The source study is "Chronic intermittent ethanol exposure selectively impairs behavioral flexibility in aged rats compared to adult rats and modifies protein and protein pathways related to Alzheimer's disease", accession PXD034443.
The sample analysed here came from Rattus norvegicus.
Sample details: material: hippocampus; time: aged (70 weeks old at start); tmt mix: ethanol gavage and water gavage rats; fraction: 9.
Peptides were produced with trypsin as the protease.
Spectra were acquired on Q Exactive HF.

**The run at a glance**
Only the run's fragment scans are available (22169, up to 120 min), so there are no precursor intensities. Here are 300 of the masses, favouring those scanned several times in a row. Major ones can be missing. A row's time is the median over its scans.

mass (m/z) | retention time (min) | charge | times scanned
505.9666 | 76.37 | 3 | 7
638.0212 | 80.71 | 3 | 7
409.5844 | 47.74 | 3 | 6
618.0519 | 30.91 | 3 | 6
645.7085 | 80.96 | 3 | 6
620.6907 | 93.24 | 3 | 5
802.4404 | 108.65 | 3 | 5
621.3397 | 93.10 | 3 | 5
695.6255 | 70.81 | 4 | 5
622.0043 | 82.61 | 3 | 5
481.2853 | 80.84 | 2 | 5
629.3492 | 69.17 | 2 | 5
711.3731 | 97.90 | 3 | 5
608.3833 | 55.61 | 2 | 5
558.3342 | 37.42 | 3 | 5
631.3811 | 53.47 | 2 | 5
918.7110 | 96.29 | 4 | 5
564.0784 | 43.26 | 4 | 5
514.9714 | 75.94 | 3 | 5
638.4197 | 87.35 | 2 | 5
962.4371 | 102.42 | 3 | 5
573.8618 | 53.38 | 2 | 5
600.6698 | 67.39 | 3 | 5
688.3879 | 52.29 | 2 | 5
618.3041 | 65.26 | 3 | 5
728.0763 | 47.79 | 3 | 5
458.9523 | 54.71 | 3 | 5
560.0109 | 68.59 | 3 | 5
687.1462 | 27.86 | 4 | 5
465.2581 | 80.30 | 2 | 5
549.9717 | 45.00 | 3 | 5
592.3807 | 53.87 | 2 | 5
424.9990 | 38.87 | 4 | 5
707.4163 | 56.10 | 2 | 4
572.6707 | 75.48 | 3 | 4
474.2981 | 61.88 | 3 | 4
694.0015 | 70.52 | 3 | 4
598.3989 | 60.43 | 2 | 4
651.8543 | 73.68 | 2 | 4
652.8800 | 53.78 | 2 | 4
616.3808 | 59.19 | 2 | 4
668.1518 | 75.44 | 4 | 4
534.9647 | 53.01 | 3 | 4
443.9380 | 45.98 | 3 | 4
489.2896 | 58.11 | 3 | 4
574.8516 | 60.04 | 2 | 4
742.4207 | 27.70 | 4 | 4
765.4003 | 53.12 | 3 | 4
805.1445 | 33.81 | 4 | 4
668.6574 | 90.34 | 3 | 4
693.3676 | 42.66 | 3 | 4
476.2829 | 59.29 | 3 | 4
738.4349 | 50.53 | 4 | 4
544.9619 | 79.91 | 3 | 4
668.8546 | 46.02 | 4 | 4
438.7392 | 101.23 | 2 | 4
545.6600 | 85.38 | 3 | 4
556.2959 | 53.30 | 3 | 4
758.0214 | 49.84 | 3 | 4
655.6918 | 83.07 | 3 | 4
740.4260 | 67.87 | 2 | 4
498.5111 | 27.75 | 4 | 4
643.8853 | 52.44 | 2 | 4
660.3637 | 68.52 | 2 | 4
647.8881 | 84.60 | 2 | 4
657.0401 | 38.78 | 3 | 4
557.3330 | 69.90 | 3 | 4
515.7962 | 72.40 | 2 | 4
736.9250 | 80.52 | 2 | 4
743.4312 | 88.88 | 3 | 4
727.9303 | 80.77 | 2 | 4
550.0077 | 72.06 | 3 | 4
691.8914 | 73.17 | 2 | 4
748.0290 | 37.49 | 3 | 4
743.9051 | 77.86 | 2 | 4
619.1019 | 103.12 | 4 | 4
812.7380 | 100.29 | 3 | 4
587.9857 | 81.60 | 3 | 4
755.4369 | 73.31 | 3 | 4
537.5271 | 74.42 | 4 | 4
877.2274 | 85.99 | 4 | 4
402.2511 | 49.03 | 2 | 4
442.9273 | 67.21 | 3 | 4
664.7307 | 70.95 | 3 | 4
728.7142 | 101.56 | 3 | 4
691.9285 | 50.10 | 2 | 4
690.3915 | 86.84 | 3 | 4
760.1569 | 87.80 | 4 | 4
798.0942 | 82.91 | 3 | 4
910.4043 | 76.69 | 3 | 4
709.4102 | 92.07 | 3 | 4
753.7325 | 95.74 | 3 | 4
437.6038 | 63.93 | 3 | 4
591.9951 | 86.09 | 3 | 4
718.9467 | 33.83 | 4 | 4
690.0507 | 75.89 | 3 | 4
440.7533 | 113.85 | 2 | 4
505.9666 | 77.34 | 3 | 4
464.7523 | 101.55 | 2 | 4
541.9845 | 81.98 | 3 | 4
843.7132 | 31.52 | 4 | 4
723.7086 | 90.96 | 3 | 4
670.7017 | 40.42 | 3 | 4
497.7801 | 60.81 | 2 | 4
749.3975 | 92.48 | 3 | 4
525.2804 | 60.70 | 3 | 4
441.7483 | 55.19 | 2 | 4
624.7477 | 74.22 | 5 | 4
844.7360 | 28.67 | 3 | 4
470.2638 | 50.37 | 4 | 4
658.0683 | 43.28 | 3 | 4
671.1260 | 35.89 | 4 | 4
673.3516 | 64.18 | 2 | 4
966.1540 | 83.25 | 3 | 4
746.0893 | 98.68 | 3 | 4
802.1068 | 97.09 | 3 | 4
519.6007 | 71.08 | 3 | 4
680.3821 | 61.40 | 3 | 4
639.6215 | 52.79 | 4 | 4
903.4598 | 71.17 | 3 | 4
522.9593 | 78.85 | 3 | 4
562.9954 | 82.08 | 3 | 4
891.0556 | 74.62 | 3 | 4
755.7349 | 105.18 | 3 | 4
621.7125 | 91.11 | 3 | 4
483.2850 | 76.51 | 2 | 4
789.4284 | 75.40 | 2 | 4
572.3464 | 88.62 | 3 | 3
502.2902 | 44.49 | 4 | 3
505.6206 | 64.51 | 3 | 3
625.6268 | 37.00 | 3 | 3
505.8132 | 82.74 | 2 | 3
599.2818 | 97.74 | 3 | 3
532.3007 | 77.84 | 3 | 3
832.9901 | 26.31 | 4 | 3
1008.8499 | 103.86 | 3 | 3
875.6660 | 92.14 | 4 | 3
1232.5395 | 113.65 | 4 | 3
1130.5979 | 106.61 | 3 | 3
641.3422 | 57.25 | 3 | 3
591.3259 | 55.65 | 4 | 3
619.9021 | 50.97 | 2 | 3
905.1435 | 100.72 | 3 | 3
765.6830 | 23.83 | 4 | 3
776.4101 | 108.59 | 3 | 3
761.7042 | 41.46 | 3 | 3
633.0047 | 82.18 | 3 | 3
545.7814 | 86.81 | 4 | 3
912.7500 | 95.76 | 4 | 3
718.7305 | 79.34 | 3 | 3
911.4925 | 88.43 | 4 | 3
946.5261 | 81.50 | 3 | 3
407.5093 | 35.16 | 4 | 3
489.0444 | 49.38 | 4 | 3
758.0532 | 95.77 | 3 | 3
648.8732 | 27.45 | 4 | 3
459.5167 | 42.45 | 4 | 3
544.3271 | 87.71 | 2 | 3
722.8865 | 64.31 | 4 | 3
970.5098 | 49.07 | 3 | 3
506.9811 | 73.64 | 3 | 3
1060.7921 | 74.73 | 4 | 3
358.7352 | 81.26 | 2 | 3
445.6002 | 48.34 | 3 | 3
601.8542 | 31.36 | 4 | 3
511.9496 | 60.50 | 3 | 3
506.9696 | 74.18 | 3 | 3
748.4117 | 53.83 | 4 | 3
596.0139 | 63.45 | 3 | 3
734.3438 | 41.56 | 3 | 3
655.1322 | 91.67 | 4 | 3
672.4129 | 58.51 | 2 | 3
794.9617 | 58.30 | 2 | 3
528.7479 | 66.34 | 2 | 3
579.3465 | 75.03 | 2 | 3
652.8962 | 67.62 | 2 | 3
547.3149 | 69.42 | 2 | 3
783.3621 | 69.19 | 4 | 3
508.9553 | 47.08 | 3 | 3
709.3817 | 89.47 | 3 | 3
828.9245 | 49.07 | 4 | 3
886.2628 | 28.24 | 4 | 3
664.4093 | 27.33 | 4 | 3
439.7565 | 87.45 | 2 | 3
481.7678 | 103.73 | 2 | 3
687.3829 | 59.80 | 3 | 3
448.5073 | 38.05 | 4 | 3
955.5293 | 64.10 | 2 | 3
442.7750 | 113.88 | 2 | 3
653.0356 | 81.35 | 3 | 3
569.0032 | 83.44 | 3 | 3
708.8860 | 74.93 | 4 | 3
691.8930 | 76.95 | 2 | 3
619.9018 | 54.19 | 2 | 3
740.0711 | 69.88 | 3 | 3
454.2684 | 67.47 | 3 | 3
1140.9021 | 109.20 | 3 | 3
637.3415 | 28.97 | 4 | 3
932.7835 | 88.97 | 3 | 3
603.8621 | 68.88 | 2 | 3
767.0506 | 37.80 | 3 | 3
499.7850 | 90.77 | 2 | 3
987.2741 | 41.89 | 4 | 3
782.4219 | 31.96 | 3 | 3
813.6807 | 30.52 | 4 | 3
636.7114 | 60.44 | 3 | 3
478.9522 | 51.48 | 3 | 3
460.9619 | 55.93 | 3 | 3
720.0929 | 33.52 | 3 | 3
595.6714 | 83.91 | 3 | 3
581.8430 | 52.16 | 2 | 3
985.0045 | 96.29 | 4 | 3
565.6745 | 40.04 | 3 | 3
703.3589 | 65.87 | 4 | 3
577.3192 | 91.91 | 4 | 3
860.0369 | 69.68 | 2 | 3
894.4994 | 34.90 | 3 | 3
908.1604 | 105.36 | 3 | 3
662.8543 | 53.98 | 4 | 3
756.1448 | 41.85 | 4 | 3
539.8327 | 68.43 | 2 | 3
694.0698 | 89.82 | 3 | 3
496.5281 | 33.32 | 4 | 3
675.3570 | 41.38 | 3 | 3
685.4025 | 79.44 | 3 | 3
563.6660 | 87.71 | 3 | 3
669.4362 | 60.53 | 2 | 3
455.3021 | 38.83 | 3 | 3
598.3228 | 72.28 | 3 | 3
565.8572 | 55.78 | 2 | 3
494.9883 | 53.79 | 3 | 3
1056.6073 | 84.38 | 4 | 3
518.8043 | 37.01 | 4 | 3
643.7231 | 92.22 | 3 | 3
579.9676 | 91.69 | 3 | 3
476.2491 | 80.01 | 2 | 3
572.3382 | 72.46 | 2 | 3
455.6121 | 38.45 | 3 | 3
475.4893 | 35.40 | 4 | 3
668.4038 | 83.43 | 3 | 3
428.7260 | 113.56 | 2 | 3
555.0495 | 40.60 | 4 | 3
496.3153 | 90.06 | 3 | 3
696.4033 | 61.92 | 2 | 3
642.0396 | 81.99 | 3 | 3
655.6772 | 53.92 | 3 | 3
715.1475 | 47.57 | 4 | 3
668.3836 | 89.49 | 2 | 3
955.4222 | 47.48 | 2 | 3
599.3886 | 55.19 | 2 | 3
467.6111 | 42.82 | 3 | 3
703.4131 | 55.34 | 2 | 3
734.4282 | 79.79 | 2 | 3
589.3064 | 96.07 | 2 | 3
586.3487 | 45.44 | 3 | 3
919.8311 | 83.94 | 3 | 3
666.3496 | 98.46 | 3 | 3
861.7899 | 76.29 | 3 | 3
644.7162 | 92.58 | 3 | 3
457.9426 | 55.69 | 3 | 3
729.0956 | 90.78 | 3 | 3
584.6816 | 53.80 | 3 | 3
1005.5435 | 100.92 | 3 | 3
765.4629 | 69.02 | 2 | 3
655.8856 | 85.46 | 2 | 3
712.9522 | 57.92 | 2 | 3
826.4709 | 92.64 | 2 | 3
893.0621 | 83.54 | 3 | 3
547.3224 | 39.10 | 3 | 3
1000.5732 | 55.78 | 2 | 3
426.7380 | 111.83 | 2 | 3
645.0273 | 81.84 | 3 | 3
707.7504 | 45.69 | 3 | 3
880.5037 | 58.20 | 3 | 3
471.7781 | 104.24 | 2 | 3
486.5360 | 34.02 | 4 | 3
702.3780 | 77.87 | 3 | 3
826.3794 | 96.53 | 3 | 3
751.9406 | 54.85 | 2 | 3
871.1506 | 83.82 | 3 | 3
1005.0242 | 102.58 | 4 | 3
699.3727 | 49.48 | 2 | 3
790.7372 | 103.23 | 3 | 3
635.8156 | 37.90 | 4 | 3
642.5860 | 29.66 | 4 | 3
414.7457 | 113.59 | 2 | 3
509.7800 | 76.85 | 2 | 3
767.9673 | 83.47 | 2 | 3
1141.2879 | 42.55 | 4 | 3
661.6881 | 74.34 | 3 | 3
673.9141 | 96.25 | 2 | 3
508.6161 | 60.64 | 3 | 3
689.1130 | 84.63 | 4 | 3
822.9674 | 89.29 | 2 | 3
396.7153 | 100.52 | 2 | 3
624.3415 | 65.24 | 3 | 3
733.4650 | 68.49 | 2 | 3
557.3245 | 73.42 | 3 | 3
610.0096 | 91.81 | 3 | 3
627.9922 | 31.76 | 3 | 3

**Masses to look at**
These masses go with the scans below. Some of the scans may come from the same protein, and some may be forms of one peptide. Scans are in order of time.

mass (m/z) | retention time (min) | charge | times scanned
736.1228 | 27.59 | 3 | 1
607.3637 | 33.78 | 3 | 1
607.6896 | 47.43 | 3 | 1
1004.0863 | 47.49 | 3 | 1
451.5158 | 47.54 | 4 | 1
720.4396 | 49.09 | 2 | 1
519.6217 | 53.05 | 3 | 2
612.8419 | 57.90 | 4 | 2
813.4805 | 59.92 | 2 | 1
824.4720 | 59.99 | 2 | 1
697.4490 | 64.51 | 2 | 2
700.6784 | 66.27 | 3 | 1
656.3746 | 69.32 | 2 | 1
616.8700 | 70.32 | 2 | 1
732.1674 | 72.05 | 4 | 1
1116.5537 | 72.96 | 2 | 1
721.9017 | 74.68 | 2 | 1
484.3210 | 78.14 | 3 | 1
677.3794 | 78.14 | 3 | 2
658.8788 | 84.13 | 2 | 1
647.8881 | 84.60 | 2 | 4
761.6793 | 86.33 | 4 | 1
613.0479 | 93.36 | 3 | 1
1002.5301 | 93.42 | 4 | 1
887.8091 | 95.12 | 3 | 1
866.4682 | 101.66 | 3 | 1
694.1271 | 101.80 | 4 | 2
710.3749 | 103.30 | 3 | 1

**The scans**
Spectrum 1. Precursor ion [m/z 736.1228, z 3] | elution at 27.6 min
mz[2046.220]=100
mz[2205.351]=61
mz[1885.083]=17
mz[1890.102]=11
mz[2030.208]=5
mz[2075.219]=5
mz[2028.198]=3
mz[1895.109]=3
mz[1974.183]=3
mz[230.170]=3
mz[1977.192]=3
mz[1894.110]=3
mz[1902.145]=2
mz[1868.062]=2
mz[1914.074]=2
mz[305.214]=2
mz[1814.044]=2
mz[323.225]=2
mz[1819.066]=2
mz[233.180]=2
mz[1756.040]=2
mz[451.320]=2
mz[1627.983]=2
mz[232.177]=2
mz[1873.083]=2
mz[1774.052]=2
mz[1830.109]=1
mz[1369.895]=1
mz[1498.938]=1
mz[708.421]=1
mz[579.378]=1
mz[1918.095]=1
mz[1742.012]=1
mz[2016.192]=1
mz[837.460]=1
Sequence: [+304.2071]-AK[+304.2071]K[+304.2071]EEEQK[+304.2071]
ID confidence: 90%
Fragment assignments: y1 451.320 | y2 579.378 | y3 708.421 | y4 837.460 | b4 1369.895 | b5 1498.938 | b6 1627.983 | b7 1756.040 | whole tag 305.214

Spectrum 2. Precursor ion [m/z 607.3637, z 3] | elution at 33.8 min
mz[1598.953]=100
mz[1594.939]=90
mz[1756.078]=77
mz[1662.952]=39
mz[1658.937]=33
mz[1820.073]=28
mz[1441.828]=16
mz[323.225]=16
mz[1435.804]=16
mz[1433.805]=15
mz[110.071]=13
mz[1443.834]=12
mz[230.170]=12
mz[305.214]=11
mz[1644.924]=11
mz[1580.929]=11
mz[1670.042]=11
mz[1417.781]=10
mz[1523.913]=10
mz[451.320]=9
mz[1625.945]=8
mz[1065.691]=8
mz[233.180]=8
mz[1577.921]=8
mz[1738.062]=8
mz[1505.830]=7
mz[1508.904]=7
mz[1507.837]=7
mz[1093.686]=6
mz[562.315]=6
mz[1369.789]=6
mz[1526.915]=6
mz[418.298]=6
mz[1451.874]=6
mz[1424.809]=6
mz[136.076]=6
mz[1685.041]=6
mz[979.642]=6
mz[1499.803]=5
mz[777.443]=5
Sequence: [+304.2071]-LK[+304.2071]ENM[+15.9949]EK[+304.2071]
ID confidence: 85%
Also possible: [+304.2071]-IK[+304.2071]ENM[+15.9949]EK[+304.2071] (5%)
Fragment assignments, assuming the first: y1 451.320 | b1 418.298 | b3 979.642 | b4 1093.686 | y4-CH4SO 777.443 | a4 1065.691 | parent 1820.073 | whole tag 305.214

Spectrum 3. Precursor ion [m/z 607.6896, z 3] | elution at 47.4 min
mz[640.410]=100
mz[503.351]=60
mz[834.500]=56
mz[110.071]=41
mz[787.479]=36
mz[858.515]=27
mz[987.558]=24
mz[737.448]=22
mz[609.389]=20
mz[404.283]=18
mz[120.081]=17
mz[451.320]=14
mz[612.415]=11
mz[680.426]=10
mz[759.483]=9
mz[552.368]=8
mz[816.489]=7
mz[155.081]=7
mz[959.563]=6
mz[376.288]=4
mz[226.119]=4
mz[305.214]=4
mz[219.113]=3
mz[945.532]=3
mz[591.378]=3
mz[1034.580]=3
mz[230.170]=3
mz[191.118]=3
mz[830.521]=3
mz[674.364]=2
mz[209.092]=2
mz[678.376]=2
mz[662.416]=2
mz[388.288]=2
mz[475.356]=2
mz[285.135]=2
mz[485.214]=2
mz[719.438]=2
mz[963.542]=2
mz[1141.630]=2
Sequence: [+304.2071]-VVHFAEPGAGTK[+304.2071]
ID confidence: 99%
Fragment assignments: y1 451.320 | y2 552.368 | y3 609.389 | y4 680.426 | y5 737.448 | y6 834.500 | y7 963.542 | y8 1034.580 | b1 404.283 | b2 503.351 | b3 640.410 | b4 787.479 | b5 858.515 | b6 987.558 | b8 1141.630 | y3-H2O 591.378 | y4-H2O 662.416 | y5-H2O 719.438 | y6-H2O 816.489 | y7-H2O 945.532 | a1 376.288 | a2 475.356 | a3 612.415 | a4 759.483 | a5 830.521 | a6 959.563 | int(PG) 155.081 | int(FA-CO) 191.118 | int(FA) 219.113 | int(PGA) 226.119 | int(HF) 285.135 | int(HFAE) 485.214 | H immonium 110.071 | F immonium 120.081 | whole tag 305.214

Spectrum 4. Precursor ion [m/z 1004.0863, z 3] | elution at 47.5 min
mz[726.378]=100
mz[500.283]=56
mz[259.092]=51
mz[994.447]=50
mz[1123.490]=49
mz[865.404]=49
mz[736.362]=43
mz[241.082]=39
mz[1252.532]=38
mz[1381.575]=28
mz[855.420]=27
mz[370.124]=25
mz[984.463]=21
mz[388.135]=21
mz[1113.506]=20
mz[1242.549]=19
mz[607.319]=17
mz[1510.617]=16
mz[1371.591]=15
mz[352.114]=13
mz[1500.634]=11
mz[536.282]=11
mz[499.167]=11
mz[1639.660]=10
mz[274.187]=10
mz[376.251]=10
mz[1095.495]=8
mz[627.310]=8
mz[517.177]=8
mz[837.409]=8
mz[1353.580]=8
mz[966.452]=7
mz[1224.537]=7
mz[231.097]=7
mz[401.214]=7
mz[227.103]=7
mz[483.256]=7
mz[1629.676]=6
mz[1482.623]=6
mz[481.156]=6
Sequence: [+304.2071]-AC[+57.0215]AEEEEEEEEEEEEEPEPERV
ID confidence: 99%
Fragment assignments: y2 274.187 | y4 500.283 | y6 726.378 | y7 855.420 | y8 984.463 | y9 1113.506 | y10 1242.549 | y11 1371.591 | y12 1500.634 | y13 1629.676 | b1 376.251 | b2 536.282 | b3 607.319 | b4 736.362 | b5 865.404 | b6 994.447 | b7 1123.490 | b8 1252.532 | b9 1381.575 | b10 1510.617 | b11 1639.660 | y4-NH3 483.256 | y7-H2O 837.409 | y8-H2O 966.452 | y9-H2O 1095.495 | y10-H2O 1224.537 | y11-H2O 1353.580 | y12-H2O 1482.623 | int(EP) 227.103 | int(EE-CO) 231.097 | int(EE-H2O) 241.082 | int(EE) 259.092 | int(EEE-H2O) 370.124 | int(EEE) 388.135 | int(EEEE) 517.177

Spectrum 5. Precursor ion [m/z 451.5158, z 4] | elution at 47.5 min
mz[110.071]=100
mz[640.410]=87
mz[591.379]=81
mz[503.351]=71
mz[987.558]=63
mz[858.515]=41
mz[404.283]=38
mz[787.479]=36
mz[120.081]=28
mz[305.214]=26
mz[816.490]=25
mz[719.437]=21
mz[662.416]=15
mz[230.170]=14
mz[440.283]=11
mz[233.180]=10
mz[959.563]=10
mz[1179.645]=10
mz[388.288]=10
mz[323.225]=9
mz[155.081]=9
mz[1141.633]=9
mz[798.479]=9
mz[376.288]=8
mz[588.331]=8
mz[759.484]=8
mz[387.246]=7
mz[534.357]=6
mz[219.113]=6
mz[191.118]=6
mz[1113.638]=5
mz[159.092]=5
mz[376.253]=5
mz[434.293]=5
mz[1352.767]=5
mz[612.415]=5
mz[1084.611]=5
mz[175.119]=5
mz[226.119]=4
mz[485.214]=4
Relative to scan 3, the neutral mass is about 18.01 Da lighter. Recurring here: that scan's b1, b2, b3, b4, b5, b6 and b8. Shifted by that mass: scan 3's y2 to 534.357, y3 to 591.379, y4 to 662.416, y5 to 719.437, y6 to 816.490.
Sequence: [+304.2071]-VVHFAEPGAGT[-18.0106]K[+304.2071]
ID confidence: 90%
Fragment assignments: y2 534.357 | y3 591.379 | y4 662.416 | y5 719.437 | y6 816.490 | b1 404.283 | b2 503.351 | b3 640.410 | b4 787.479 | b5 858.515 | b6 987.558 | b7 1084.611 | b8 1141.633 | y1-NH3 434.293 | y6-H2O 798.479 | a1 376.288 | a3 612.415 | a4 759.484 | a6 959.563 | a8 1113.638 | int(PG) 155.081 | int(FA-CO) 191.118 | int(FA) 219.113 | int(PGA) 226.119 | int(HFAE) 485.214 | H immonium 110.071 | F immonium 120.081 | whole tag 305.214

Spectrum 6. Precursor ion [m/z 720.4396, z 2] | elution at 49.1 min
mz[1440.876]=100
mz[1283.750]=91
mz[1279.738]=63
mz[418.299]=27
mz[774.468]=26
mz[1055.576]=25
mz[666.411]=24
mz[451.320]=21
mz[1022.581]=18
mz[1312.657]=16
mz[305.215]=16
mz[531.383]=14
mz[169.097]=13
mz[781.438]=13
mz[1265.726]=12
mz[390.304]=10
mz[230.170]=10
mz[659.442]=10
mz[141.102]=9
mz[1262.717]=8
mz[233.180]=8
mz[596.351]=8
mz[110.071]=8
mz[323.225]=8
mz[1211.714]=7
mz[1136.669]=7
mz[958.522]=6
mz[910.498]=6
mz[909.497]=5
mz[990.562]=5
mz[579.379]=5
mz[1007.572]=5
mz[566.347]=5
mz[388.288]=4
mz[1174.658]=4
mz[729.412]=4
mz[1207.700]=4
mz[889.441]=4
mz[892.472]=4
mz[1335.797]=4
Sequence: [+304.2071]-LLQDSQK[+304.2071]
ID confidence: 99%
Fragment assignments: y1 451.320 | y2 579.379 | y3 666.411 | y4 781.438 | y5 909.497 | y6 1022.581 | b1 418.299 | b2 531.383 | b3 659.442 | b4 774.468 | y5-NH3 892.472 | a1 390.304 | whole tag 305.215

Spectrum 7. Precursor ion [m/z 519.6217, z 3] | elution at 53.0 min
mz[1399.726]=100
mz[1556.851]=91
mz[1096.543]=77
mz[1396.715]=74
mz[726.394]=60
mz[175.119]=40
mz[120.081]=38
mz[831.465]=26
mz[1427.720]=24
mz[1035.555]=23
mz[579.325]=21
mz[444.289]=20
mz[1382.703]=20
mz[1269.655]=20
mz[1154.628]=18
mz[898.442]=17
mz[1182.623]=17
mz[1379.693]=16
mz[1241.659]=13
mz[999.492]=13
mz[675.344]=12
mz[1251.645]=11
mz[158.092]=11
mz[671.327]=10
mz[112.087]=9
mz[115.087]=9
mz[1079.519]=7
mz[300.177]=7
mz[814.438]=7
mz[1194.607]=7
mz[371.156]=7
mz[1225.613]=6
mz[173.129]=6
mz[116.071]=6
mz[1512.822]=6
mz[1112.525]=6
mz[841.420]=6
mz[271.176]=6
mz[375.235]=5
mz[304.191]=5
Sequence: [+304.2071]-RPTGDFGFSLR
ID confidence: 99%
Fragment assignments: y1 175.119 | y3 375.235 | y5 579.325 | y6 726.394 | y7 841.420 | y8 898.442 | y9 999.492 | y10 1096.543 | b5 831.465 | b7 1035.555 | b8 1182.623 | b9 1269.655 | y1-NH3 158.092 | y2-NH3 271.176 | y10-NH3 1079.519 | b5-NH3 814.438 | b9-H2O 1251.645 | a8 1154.628 | a9 1241.659 | parent 1556.851 | int(PTGD) 371.156 | R-NH3 immonium 112.087 | F immonium 120.081

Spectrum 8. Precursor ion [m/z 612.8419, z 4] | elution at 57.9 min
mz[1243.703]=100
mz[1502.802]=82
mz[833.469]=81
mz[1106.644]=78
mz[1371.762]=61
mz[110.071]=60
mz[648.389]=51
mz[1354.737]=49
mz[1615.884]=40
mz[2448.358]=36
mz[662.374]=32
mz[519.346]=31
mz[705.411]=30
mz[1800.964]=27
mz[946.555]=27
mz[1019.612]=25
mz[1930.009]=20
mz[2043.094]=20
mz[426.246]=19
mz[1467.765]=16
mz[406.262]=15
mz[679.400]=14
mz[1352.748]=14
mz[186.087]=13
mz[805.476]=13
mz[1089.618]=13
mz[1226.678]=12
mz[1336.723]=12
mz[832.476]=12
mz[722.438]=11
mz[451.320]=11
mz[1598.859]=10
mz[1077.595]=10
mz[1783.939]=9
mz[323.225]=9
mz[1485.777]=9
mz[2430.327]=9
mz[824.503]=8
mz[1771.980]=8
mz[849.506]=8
Sequence: [+304.2071]-TLEGQLMQHSGLGIPRPGPR
ID confidence: 99%
Fragment assignments: y4 426.246 | y6 679.400 | y8 849.506 | y10 1019.612 | y11 1106.644 | y12 1243.703 | y13 1371.762 | y14 1502.802 | y15 1615.884 | y17 1800.964 | y18 1930.009 | y19 2043.094 | b1 406.262 | b2 519.346 | b3 648.389 | b4 705.411 | b5 833.469 | b6 946.555 | b7 1077.595 | y6-NH3 662.374 | y8-NH3 832.476 | y11-NH3 1089.618 | y12-NH3 1226.678 | y13-NH3 1354.737 | y14-NH3 1485.777 | y15-NH3 1598.859 | y17-NH3 1783.939 | a5 805.476 | parent 2448.358 | int(GQ) 186.087 | H immonium 110.071

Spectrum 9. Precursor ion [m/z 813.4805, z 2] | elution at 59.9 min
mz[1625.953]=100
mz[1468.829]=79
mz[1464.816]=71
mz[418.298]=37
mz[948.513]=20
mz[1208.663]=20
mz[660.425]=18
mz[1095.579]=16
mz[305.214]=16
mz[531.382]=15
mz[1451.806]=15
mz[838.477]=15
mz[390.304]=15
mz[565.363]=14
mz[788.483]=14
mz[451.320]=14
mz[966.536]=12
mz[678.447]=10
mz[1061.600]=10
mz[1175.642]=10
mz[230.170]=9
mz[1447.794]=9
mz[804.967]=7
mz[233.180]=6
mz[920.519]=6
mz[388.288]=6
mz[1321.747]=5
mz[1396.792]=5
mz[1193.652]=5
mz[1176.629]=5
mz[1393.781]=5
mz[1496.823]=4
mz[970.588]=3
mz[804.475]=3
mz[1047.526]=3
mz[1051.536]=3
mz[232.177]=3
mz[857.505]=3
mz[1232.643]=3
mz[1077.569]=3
Sequence: [+304.2071]-IIEQC[+57.0215]LNK[+304.2071]
ID confidence: 99%
Fragment assignments: y1 451.320 | y2 565.363 | y3 678.447 | y4 838.477 | y5 966.536 | y6 1095.579 | y7 1208.663 | b1 418.298 | b2 531.382 | b3 660.425 | b4 788.483 | b5 948.513 | b6 1061.600 | b7 1175.642 | y6-H2O 1077.569 | a1 390.304 | a5 920.519 | parent-H2O^2 804.475 | parent-NH3^2 804.967 | parent 1625.953 | whole tag 305.214

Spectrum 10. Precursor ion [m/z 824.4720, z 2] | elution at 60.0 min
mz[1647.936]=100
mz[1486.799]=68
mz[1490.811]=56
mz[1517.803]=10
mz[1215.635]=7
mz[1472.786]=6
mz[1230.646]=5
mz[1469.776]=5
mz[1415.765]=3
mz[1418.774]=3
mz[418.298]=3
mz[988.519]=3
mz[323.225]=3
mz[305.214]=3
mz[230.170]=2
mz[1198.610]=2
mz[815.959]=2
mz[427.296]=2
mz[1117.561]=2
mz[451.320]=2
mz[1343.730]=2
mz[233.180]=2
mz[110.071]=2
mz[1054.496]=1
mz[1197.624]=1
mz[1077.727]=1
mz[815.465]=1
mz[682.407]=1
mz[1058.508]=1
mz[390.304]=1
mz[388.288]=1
Sequence: [+304.2071]-IIEQC[+57.0215]LNK[+304.2071] + a sodium ion in place of a proton (+21.982 Da) (site open)
ID confidence: 40%
Fragment assignments: y1 451.320 | y6 1117.561 | y7 1230.646 | b1 418.298 | b3 682.407 | b7 1197.624 | a1 390.304 | parent-H2O^2 815.465 | parent-NH3^2 815.959 | parent 1647.936 | whole tag 305.214

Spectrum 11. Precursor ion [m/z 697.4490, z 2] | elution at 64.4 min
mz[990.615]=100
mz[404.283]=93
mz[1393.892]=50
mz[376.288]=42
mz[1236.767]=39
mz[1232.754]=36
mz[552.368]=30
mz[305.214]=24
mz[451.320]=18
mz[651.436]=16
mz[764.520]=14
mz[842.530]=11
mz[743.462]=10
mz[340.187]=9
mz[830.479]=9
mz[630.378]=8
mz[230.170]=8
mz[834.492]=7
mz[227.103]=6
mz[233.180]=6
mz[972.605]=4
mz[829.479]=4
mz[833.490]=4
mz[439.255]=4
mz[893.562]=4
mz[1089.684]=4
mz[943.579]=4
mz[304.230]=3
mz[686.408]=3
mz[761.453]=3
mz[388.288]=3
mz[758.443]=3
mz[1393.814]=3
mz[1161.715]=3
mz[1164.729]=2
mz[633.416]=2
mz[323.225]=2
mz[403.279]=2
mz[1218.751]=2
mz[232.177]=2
Sequence: [+304.2071]-VPELVTK[+304.2071]
ID confidence: 99%
Fragment assignments: y1 451.320 | y2 552.368 | y3 651.436 | y4 764.520 | y5 893.562 | y6 990.615 | b1 404.283 | b3 630.378 | b4 743.462 | b5 842.530 | b6 943.579 | y6-H2O 972.605 | a1 376.288 | parent 1393.892 | int(PE) 227.103 | int(PEL) 340.187 | int(PELV) 439.255 | whole tag 305.214

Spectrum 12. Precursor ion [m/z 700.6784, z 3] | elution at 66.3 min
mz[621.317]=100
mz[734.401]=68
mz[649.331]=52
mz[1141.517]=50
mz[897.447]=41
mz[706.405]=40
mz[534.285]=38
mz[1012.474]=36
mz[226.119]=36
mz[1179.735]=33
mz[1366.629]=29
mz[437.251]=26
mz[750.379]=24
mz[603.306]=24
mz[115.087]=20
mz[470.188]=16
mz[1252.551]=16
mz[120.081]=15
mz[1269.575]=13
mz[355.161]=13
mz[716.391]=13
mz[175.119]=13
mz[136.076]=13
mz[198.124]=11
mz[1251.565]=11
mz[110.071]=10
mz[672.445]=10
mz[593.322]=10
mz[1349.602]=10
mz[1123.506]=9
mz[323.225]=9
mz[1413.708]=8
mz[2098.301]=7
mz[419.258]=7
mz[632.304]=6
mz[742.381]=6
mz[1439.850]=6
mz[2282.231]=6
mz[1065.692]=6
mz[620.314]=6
Sequence: [+304.2071]-NDSIPQEDFTPDVYR
ID confidence: 99%
Fragment assignments: y1 175.119 | y3 437.251 | y5 649.331 | y6 750.379 | y7 897.447 | y8 1012.474 | y9 1141.517 | y10 1269.575 | y11 1366.629 | b1 419.258 | b2 534.285 | b3 621.317 | b4 734.401 | y5-NH3 632.304 | y9-H2O 1123.506 | y10-H2O 1251.565 | y10-NH3 1252.551 | y11-NH3 1349.602 | b3-H2O 603.306 | b4-H2O 716.391 | a3 593.322 | a4 706.405 | int(PQ-CO) 198.124 | int(PQ) 226.119 | int(PQE) 355.161 | int(PQED) 470.188 | F immonium 120.081 | Y immonium 136.076

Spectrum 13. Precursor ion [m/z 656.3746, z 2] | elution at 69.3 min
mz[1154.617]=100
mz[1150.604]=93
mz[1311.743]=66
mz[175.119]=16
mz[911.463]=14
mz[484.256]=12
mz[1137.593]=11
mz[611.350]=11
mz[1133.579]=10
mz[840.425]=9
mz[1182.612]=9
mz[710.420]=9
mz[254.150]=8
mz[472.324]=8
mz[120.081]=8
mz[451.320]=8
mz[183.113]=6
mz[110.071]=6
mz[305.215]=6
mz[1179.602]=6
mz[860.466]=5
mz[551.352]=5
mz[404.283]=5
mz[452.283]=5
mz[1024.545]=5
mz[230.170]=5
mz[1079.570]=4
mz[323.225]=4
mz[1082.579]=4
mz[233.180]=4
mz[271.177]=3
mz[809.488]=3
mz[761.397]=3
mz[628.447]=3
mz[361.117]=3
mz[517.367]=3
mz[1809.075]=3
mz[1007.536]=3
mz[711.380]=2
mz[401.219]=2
Sequence: [+304.2071]-FVC[+57.0215]EAILR
ID confidence: 99%
Fragment assignments: y1 175.119 | y4 472.324 | y6 761.397 | y7 860.466 | b1 452.283 | b2 551.352 | b3 711.380 | b4 840.425 | b5 911.463 | b6 1024.545 | y2-NH3 271.177 | parent 1311.743 | F immonium 120.081 | whole tag 305.215

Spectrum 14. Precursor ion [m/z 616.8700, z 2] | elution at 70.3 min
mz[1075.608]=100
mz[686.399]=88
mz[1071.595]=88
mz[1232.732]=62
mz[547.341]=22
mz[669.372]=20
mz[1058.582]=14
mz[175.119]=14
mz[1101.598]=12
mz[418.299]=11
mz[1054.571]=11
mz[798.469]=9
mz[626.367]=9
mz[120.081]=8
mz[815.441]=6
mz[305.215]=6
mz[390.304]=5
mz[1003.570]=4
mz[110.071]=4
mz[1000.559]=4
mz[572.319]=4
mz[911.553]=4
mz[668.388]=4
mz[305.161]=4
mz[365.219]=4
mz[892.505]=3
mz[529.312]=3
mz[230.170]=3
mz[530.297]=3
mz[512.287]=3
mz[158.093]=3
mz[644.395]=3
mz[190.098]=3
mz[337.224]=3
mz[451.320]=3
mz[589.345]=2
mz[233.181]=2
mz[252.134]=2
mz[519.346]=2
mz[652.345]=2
Sequence: [+304.2071]-IEPPGLFR
ID confidence: 99%
Fragment assignments: y1 175.119 | y5 589.345 | y6 686.399 | y7 815.441 | b1 418.299 | b2 547.341 | b3 644.395 | b5 798.469 | b6 911.553 | y1-NH3 158.093 | y2-NH3 305.161 | y5-NH3 572.319 | y6-NH3 669.372 | a1 390.304 | a2 519.346 | parent 1232.732 | int(PPG) 252.134 | int(PPGL) 365.219 | int(PPGLF) 512.287 | F immonium 120.081 | whole tag 305.215

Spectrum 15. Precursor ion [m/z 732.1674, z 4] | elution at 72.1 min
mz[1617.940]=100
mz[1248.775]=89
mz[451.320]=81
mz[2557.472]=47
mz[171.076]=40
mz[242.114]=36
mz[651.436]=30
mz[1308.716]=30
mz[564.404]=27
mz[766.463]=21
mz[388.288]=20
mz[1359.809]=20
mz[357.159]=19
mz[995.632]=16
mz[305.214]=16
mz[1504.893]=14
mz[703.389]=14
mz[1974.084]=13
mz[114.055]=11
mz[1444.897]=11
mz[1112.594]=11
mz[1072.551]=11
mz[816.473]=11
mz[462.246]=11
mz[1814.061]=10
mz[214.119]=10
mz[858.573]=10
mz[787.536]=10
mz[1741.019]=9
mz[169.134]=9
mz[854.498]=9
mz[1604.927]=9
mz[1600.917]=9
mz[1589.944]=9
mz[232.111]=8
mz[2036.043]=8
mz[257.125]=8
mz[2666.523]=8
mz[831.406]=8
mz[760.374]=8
Sequence: [+42.0106]-AGAQPGVHALQLK[+304.2071]PVC[+57.0215]VSDSLK[+304.2071]
ID confidence: 99%
Fragment assignments: y1 451.320 | y2 564.404 | y3 651.436 | y4 766.463 | y7 1112.594 | y9 1308.716 | y10 1741.019 | b1 114.055 | b2 171.076 | b3 242.114 | b8 760.374 | b9 831.406 | b11 1072.551 | b13 1617.940 | b15 1814.061 | b16 1974.084 | y19-H2O 2666.523 | b13-NH3 1600.917 | a3 214.119 | a13 1589.944 | int(GAQ) 257.125 | int(PVC[+57.0215]) 357.159 | int(PGVHA) 462.246 | int(LQLK[+304.2071]) 787.536 | whole tag 305.214

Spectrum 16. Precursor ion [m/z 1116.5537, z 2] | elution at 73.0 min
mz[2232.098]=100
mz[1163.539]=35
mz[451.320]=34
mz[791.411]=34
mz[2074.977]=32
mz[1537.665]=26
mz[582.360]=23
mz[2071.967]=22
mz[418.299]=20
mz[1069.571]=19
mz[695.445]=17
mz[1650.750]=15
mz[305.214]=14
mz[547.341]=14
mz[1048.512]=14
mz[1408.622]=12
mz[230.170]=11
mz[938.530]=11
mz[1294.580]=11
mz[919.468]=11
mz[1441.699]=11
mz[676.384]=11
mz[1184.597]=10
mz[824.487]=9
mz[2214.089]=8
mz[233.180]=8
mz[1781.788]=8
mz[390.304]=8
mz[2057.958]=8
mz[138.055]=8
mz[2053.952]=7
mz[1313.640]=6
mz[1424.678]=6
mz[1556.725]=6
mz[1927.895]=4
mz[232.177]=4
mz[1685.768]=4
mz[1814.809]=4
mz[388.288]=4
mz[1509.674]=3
Sequence: [+304.2071]-LEEDQEDMNELMK[+304.2071]
ID confidence: 99%
Fragment assignments: y1 451.320 | y2 582.360 | y3 695.445 | y4 824.487 | y5 938.530 | y6 1069.571 | y7 1184.597 | y8 1313.640 | y9 1441.699 | y10 1556.725 | y11 1685.768 | y12 1814.809 | b1 418.299 | b2 547.341 | b3 676.384 | b4 791.411 | b5 919.468 | b6 1048.512 | b7 1163.539 | b8 1294.580 | b9 1408.622 | b10 1537.665 | b11 1650.750 | b12 1781.788 | y9-NH3 1424.678 | a1 390.304 | a10 1509.674 | parent 2232.098 | whole tag 305.214

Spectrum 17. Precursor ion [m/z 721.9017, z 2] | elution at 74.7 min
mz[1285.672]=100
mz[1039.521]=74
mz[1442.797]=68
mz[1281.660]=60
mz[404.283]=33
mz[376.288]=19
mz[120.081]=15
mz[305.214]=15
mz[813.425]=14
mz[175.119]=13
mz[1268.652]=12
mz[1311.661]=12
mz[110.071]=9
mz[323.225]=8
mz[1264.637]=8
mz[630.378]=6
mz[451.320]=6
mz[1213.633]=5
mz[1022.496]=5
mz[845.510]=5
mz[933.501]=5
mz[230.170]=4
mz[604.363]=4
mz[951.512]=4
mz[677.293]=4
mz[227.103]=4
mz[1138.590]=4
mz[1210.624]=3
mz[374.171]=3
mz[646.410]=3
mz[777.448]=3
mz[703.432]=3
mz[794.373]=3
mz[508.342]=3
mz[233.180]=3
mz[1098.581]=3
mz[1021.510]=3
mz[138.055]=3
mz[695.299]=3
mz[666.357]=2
Sequence: [+304.2071]-VPEFSSFVAR
ID confidence: 99%
Fragment assignments: y1 175.119 | y6 666.357 | y7 813.425 | y9 1039.521 | b1 404.283 | b3 630.378 | b4 777.448 | b6 951.512 | b7 1098.581 | y9-H2O 1021.510 | y9-NH3 1022.496 | b6-H2O 933.501 | a1 376.288 | parent 1442.797 | int(PEF) 374.171 | int(PEFSSF) 695.299 | F immonium 120.081 | whole tag 305.214

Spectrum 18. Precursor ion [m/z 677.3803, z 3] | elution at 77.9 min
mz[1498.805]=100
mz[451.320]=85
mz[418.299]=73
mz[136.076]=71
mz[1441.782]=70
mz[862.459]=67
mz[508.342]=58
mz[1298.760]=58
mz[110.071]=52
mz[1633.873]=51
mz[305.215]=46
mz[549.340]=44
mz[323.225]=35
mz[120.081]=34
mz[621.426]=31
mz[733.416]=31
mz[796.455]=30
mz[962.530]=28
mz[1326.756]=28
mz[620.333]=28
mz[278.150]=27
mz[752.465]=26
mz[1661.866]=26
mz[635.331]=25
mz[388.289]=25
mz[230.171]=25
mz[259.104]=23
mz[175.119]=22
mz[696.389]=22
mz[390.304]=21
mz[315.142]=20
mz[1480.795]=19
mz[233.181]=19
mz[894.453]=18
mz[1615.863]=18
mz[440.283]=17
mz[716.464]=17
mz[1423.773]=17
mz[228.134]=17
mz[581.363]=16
Sequence: [+304.2071]-SGGNLEVM[+15.9949]GLMLGK[+304.2071]
ID confidence: 95%
Fragment assignments: y1 451.320 | y2 508.342 | y3 621.426 | y4 752.465 | b4 620.333 | b5 733.416 | b6 862.459 | whole tag 305.215

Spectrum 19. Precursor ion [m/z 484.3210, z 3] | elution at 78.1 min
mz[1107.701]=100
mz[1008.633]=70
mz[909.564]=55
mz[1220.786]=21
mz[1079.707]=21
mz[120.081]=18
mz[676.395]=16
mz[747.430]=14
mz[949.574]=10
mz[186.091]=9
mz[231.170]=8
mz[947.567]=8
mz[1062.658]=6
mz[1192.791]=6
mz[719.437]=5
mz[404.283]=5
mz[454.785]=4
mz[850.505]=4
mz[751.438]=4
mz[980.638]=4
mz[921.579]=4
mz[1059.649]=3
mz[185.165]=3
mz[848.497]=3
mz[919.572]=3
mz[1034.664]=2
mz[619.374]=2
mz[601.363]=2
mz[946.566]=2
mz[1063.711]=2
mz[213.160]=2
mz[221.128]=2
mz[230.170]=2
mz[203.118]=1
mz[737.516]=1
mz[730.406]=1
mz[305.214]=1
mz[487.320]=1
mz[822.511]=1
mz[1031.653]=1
Sequence: [+304.2071]-K[+304.2071]GDVVIVL
ID confidence: 98%
Fragment assignments: y2 231.170 | b1 737.516 | b3 909.564 | b4 1008.633 | b5 1107.701 | b6 1220.786 | y2-H2O 213.160 | a4 980.638 | a5 1079.707 | a6 1192.791 | whole tag 305.214

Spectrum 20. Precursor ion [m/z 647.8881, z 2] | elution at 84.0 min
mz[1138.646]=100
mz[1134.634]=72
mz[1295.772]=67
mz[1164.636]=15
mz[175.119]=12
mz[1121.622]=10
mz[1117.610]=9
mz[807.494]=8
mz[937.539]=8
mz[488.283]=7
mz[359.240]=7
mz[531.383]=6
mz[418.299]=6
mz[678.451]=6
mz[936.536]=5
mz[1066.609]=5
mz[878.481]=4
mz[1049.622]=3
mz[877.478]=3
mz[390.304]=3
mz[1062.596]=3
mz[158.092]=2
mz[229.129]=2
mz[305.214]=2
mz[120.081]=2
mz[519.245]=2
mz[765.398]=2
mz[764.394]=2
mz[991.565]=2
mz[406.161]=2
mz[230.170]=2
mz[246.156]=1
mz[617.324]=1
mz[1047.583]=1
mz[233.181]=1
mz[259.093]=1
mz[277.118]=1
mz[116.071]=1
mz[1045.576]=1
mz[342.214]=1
Sequence: [+304.2071]-LLFEELAR
ID confidence: 99%
Fragment assignments: y1 175.119 | y2 246.156 | y3 359.240 | y4 488.283 | y5 617.324 | y6 764.394 | y7 877.478 | b1 418.299 | b2 531.383 | b3 678.451 | b4 807.494 | b5 936.536 | b6 1049.622 | y1-NH3 158.092 | y2-NH3 229.129 | y3-NH3 342.214 | a1 390.304 | int(FEE) 406.161 | int(LFEE) 519.245 | F immonium 120.081 | whole tag 305.214

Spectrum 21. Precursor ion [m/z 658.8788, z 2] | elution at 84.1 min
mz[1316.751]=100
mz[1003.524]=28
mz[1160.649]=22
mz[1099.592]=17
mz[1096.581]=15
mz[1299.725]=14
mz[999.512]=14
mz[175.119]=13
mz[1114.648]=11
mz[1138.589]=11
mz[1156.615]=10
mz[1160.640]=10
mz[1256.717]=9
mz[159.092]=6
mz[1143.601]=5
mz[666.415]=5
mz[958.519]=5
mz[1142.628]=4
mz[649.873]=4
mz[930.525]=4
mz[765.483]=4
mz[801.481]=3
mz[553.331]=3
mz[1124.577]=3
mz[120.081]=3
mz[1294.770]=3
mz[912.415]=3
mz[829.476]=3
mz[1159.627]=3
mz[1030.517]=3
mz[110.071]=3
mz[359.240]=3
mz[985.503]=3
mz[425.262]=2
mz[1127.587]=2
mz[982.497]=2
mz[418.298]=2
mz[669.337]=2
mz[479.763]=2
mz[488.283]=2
Sequence: [+304.2071]-LLFEELAR plus a sodium ion in place of a proton (+21.982 Da), site not determined
ID confidence: 40%
Fragment assignments: y1 175.119 | y3 359.240 | y4 488.283 | b1 418.298 | b4 829.476 | b5 958.519 | a4 801.481 | a5 930.525 | parent-H2O^2 649.873 | parent 1316.751 | F immonium 120.081

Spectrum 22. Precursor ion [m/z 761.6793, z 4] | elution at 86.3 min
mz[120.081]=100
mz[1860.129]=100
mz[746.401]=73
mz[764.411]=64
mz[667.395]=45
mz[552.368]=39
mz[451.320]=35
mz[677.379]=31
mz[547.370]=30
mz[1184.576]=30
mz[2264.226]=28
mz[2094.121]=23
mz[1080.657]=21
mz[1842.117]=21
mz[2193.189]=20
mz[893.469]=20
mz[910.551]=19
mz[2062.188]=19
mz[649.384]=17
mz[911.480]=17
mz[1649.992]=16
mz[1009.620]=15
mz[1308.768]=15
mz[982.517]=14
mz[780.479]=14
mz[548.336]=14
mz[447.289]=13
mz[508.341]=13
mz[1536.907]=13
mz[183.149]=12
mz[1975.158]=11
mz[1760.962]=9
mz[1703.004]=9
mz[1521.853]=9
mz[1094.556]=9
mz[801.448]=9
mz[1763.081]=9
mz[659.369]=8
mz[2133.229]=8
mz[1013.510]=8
Sequence: [+304.2071]-AATESFASDPILYRPVAVALDTK[+304.2071]
ID confidence: 99%
Fragment assignments: y1 451.320 | y2 552.368 | y3 667.395 | y4 780.479 | y11 1536.907 | y12 1649.992 | y13 1763.081 | y14 1860.129 | y15 1975.158 | y16 2062.188 | y17 2133.229 | b2 447.289 | b3 548.336 | b4 677.379 | b5 764.411 | b6 911.480 | b7 982.517 | b9 1184.576 | b17 2094.121 | b18 2193.189 | b19 2264.226 | y3-H2O 649.384 | y14-H2O 1842.117 | b4-H2O 659.369 | b5-H2O 746.401 | b6-H2O 893.469 | F immonium 120.081

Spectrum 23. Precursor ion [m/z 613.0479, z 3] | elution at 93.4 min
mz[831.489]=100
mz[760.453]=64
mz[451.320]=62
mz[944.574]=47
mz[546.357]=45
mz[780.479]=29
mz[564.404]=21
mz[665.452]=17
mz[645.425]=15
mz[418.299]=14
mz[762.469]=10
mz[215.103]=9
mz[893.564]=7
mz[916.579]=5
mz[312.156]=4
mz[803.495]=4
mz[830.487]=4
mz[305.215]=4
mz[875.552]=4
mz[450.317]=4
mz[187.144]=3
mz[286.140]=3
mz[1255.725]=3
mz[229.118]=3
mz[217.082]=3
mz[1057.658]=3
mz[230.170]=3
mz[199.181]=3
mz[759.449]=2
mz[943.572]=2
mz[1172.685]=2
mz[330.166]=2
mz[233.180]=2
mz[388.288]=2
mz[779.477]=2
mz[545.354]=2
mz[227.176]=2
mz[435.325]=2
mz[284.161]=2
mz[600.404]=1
Sequence: [+304.2071]-LQVDALIDTIK[+304.2071]
ID confidence: 99%
Fragment assignments: y1 451.320 | y2 564.404 | y3 665.452 | y4 780.479 | y5 893.564 | b1 418.299 | b2 546.357 | b3 645.425 | b4 760.453 | b5 831.489 | b6 944.574 | b7 1057.658 | b8 1172.685 | y4-H2O 762.469 | y5-H2O 875.552 | b9-H2O 1255.725 | a5 803.495 | a6 916.579 | int(LI-CO) 199.181 | int(VD) 215.103 | int(DT) 217.082 | int(LI) 227.176 | int(ID) 229.118 | int(VDA) 286.140 | int(IDT-H2O) 312.156 | int(IDT) 330.166 | whole tag 305.215

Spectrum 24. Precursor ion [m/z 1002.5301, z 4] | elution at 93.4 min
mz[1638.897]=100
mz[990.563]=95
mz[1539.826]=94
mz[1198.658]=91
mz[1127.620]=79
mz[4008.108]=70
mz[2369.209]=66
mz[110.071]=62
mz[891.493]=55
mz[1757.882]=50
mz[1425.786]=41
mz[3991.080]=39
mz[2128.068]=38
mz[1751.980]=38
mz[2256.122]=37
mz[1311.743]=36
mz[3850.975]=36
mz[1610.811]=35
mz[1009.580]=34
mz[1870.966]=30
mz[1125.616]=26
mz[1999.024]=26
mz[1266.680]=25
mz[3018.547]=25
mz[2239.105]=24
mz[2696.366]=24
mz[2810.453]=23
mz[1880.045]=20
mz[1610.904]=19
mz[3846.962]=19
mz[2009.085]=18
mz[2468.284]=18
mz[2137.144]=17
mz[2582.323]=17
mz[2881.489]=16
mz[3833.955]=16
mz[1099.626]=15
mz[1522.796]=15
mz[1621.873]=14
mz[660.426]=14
Sequence: [+304.2071]-LELC[+57.0215]AVHALNNVLQEQLFSQEAADEIC[+57.0215]K[+304.2071]R
ID confidence: 99%
Fragment assignments: y5 1009.580 | y8 1266.680 | y11 1610.811 | y12 1757.882 | y13 1870.966 | y14 1999.024 | y15 2128.068 | y16 2256.122 | y17 2369.209 | y18 2468.284 | y19 2582.323 | y20 2696.366 | b3 660.426 | b5 891.493 | b6 990.563 | b7 1127.620 | b8 1198.658 | b9 1311.743 | b10 1425.786 | b11 1539.826 | b12 1638.897 | b13 1751.980 | b14 1880.045 | b15 2009.085 | b16 2137.144 | b17^2 1125.616 | y16-NH3 2239.105 | b11-NH3 1522.796 | b12-NH3 1621.873 | a7 1099.626 | a12 1610.904 | H immonium 110.071

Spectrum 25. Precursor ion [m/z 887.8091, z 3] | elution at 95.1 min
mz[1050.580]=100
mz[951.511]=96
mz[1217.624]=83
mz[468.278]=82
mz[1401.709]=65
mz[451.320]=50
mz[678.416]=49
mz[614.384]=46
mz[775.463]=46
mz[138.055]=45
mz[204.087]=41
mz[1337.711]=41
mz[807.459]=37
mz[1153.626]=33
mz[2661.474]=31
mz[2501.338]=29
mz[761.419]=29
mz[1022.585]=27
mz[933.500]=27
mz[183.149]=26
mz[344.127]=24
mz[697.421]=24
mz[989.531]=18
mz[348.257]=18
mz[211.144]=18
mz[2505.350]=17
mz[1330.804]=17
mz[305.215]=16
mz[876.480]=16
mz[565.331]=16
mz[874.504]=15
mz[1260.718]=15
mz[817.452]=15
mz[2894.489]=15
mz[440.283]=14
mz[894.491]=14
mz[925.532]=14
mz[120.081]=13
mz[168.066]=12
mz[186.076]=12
Sequence: [+304.2071]-YPLESGVPLPSPMDLM[+15.9949]YK[+304.2071]
ID confidence: 99%
Fragment assignments: y1 451.320 | y2 614.384 | y3 761.419 | y4 874.504 | y5 989.531 | y7 1217.624 | y9 1401.709 | b1 468.278 | b2 565.331 | b3 678.416 | b4 807.459 | b5 894.491 | b6 951.511 | b7 1050.580 | b9 1260.718 | y3-CH4SO 697.421 | y5-CH4SO 925.532 | y7-CH4SO 1153.626 | y9-CH4SO 1337.711 | b5-H2O 876.480 | b6-H2O 933.500 | a1 440.283 | a7 1022.585 | int(PL-CO) 183.149 | int(PL) 211.144 | int(PMD) 344.127 | whole tag 305.215

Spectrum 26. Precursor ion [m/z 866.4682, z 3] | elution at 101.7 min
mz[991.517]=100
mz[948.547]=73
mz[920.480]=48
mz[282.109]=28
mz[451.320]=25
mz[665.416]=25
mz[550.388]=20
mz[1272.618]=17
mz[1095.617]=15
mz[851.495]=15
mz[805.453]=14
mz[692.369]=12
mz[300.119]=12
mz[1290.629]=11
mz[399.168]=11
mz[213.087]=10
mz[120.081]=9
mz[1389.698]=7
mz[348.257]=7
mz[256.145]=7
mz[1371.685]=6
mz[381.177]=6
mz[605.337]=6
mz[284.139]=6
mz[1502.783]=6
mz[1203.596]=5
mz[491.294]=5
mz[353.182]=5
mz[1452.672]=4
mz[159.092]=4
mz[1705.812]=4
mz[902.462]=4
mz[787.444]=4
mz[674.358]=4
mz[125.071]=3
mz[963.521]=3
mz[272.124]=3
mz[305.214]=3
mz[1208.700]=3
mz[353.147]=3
Sequence: [+304.2071]-WNSLDAPDSVLFPWDVK[+304.2071]
ID confidence: 99%
Fragment assignments: y1 451.320 | y2 550.388 | y3 665.416 | y4 851.495 | y5 948.547 | y6 1095.617 | y7 1208.700 | b1 491.294 | b2 605.337 | b3 692.369 | b4 805.453 | b5 920.480 | b6 991.517 | b8 1203.596 | b9 1290.629 | b10 1389.698 | b11 1502.783 | b3-H2O 674.358 | b4-H2O 787.444 | b5-H2O 902.462 | b9-H2O 1272.618 | b10-H2O 1371.685 | a6 963.521 | int(PD) 213.087 | int(PW-CO) 256.145 | int(PDS-H2O) 282.109 | int(PW) 284.139 | int(PDS) 300.119 | int(PWD) 399.168 | F immonium 120.081 | W immonium 159.092 | whole tag 305.214

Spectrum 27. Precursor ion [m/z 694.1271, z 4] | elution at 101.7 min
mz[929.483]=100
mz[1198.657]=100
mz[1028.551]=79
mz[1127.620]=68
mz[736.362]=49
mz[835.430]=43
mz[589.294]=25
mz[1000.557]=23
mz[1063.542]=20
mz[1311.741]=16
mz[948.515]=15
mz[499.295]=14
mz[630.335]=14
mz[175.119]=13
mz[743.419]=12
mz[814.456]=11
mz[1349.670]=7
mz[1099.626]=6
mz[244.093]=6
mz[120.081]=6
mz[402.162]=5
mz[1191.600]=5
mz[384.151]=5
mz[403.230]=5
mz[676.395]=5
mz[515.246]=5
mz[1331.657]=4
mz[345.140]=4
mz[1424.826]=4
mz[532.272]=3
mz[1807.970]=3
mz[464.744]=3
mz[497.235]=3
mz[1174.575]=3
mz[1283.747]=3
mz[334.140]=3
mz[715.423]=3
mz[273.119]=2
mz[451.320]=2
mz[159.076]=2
Sequence: [+304.2071]-GHMLADVVAIIGTQDIVFGEIDR
ID confidence: 99%
Fragment assignments: y1 175.119 | y3 403.230 | y4 532.272 | y5 589.294 | y6 736.362 | y7 835.430 | y8 948.515 | y9 1063.542 | y10 1191.600 | y12 1349.670 | b2 499.295 | b3 630.335 | b4 743.419 | b5 814.456 | b6 929.483 | b7 1028.551 | b8 1127.620 | b9 1198.657 | b10 1311.741 | b11 1424.826 | y2-NH3 273.119 | y4-NH3 515.246 | y10-NH3 1174.575 | y12-H2O 1331.657 | b15-H2O 1807.970 | a4 715.423 | a7 1000.557 | a8 1099.626 | a10 1283.747 | int(GT) 159.076 | int(QD) 244.093 | int(FGE) 334.140 | int(TQD) 345.140 | int(GTQD) 402.162 | F immonium 120.081

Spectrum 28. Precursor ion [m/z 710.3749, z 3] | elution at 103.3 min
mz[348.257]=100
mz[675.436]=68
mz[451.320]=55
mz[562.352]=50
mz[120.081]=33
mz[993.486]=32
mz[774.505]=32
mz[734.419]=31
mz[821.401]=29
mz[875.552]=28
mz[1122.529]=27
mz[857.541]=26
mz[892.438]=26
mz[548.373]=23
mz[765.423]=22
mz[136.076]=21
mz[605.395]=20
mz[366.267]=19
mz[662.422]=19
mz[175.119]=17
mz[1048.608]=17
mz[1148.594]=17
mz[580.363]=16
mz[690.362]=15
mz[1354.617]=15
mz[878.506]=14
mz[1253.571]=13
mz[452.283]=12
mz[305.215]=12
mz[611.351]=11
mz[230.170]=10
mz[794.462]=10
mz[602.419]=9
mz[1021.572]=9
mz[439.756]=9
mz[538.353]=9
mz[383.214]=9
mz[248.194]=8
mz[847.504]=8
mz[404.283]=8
Sequence: [+304.2071]-TGVLVTMETAMC[+57.0215]LIER via the M+1 peak
ID confidence: 99%
Fragment assignments: y1 175.119 | y5 690.362 | y6 821.401 | y7 892.438 | y8 993.486 | y9 1122.529 | y10 1253.571 | y11 1354.617 | b3 562.352 | b4 675.436 | b5 774.505 | b6 875.552 | b6-H2O 857.541 | whole tag 305.215

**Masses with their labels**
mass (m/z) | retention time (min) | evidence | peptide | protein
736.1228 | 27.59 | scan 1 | [+304.2071]-AK[+304.2071]K[+304.2071]EEEQK[+304.2071] | Top1
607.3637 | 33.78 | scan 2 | [+304.2071]-LK[+304.2071]ENM[+15.9949]EK[+304.2071] | Myo18a
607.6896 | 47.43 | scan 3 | [+304.2071]-VVHFAEPGAGTK[+304.2071] | Myo18a
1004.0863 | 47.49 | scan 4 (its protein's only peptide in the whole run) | [+304.2071]-AC[+57.0215]AEEEEEEEEEEEEEPEPERV | Mbd3 (rests on one peptide)
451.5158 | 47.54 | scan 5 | [+304.2071]-VVHFAEPGAGT[-18.0106]K[+304.2071] | Myo18a
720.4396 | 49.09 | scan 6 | [+304.2071]-LLQDSQK[+304.2071] | a variant or close relative of Myo18a
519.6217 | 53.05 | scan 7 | [+304.2071]-RPTGDFGFSLR | Myo18a
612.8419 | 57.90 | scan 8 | [+304.2071]-TLEGQLMQHSGLGIPRPGPR | Myo18a
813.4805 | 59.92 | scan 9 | [+304.2071]-IIEQC[+57.0215]LNK[+304.2071] | Ndufs2
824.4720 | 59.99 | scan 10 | [+304.2071]-IIEQC[+57.0215]LNK[+304.2071] plus a sodium ion in place of a proton (+21.982 Da), site not determined (only a guess) | Ndufs2, if the peptide is right
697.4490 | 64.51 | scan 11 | [+304.2071]-VPELVTK[+304.2071] | Myo18a
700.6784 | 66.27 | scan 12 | [+304.2071]-NDSIPQEDFTPDVYR | Plcb1
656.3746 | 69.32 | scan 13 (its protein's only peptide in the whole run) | [+304.2071]-FVC[+57.0215]EAILR | Ptpn3 (rests on one peptide)
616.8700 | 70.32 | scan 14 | [+304.2071]-IEPPGLFR | Top1
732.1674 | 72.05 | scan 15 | [+42.0106]-AGAQPGVHALQLK[+304.2071]PVC[+57.0215]VSDSLK[+304.2071] | Plcb1
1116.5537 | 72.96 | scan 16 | [+304.2071]-LEEDQEDMNELMK[+304.2071] | Myo18a
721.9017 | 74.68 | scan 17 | [+304.2071]-VPEFSSFVAR | Dars2
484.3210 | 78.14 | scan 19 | [+304.2071]-K[+304.2071]GDVVIVL | Pkm
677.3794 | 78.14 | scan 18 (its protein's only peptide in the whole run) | [+304.2071]-SGGNLEVM[+15.9949]GLMLGK[+304.2071] | Cops5 (rests on one peptide)
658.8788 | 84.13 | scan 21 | [+304.2071]-LLFEELAR, carrying a sodium ion in place of a proton (+21.982 Da) at an undetermined site (only a guess) | Pkm, if the peptide is right
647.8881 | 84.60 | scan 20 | [+304.2071]-LLFEELAR | Pkm
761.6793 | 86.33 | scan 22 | [+304.2071]-AATESFASDPILYRPVAVALDTK[+304.2071] | Pkm
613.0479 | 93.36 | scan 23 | [+304.2071]-LQVDALIDTIK[+304.2071] | Myo18a
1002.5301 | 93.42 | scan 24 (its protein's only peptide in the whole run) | [+304.2071]-LELC[+57.0215]AVHALNNVLQEQLFSQEAADEIC[+57.0215]K[+304.2071]R | Aspartate dehydrogenase domain-containing protein (A6JAP0) (rests on one peptide)
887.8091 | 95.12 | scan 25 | [+304.2071]-YPLESGVPLPSPMDLM[+15.9949]YK[+304.2071] | Plcb1
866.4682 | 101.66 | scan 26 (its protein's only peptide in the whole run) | [+304.2071]-WNSLDAPDSVLFPWDVK[+304.2071] | Ireb2 (rests on one peptide)
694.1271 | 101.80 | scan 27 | [+304.2071]-GHMLADVVAIIGTQDIVFGEIDR | Ndufs2
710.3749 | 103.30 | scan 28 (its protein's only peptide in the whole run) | [+304.2071]-TGVLVTMETAMC[+57.0215]LIER via the M+1 peak | Ptpn3 (rests on one peptide)

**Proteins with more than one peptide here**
- Scans 1 and 14: 2 peptides of DNA topoisomerase 1 (Top1, Q9WUL0). These scans cover residues 197-204 and 357-364 of its 767 residues.
- Scans 2, 3, 5, 6, 7, 8, 11, 16 and 23: 8 peptides of Unconventional myosin-XVIIIa (Myo18a, D3ZFD0) or of its close relatives.
- Scans 9 and 27: 2 peptides of NADH dehydrogenase [ubiquinone] iron-sulfur protein 2, mitochondrial (Ndufs2, Q641Y2). These scans cover residues 343-350 and 441-463 of its 463 residues. Scan 10 may belong here too.
- Scans 12, 15 and 25: 3 peptides of 1-phosphatidylinositol 4,5-bisphosphate phosphodiesterase beta-1 (Plcb1, P10687). These scans cover residues 2-23, 199-213 and 444-461 of its 1216 residues.
- Scans 13 and 28: 2 peptides of protein-tyrosine-phosphatase (Ptpn3, A0ABK0L0K4). These scans cover residues 972-987 and 1016-1023 of its 1036 residues.
- Scans 19, 20 and 22: 3 peptides of Pyruvate kinase PKM (Pkm, P11980). These scans cover residues 93-115, 393-400 and 505-512 of its 531 residues. Scan 21 may belong here too.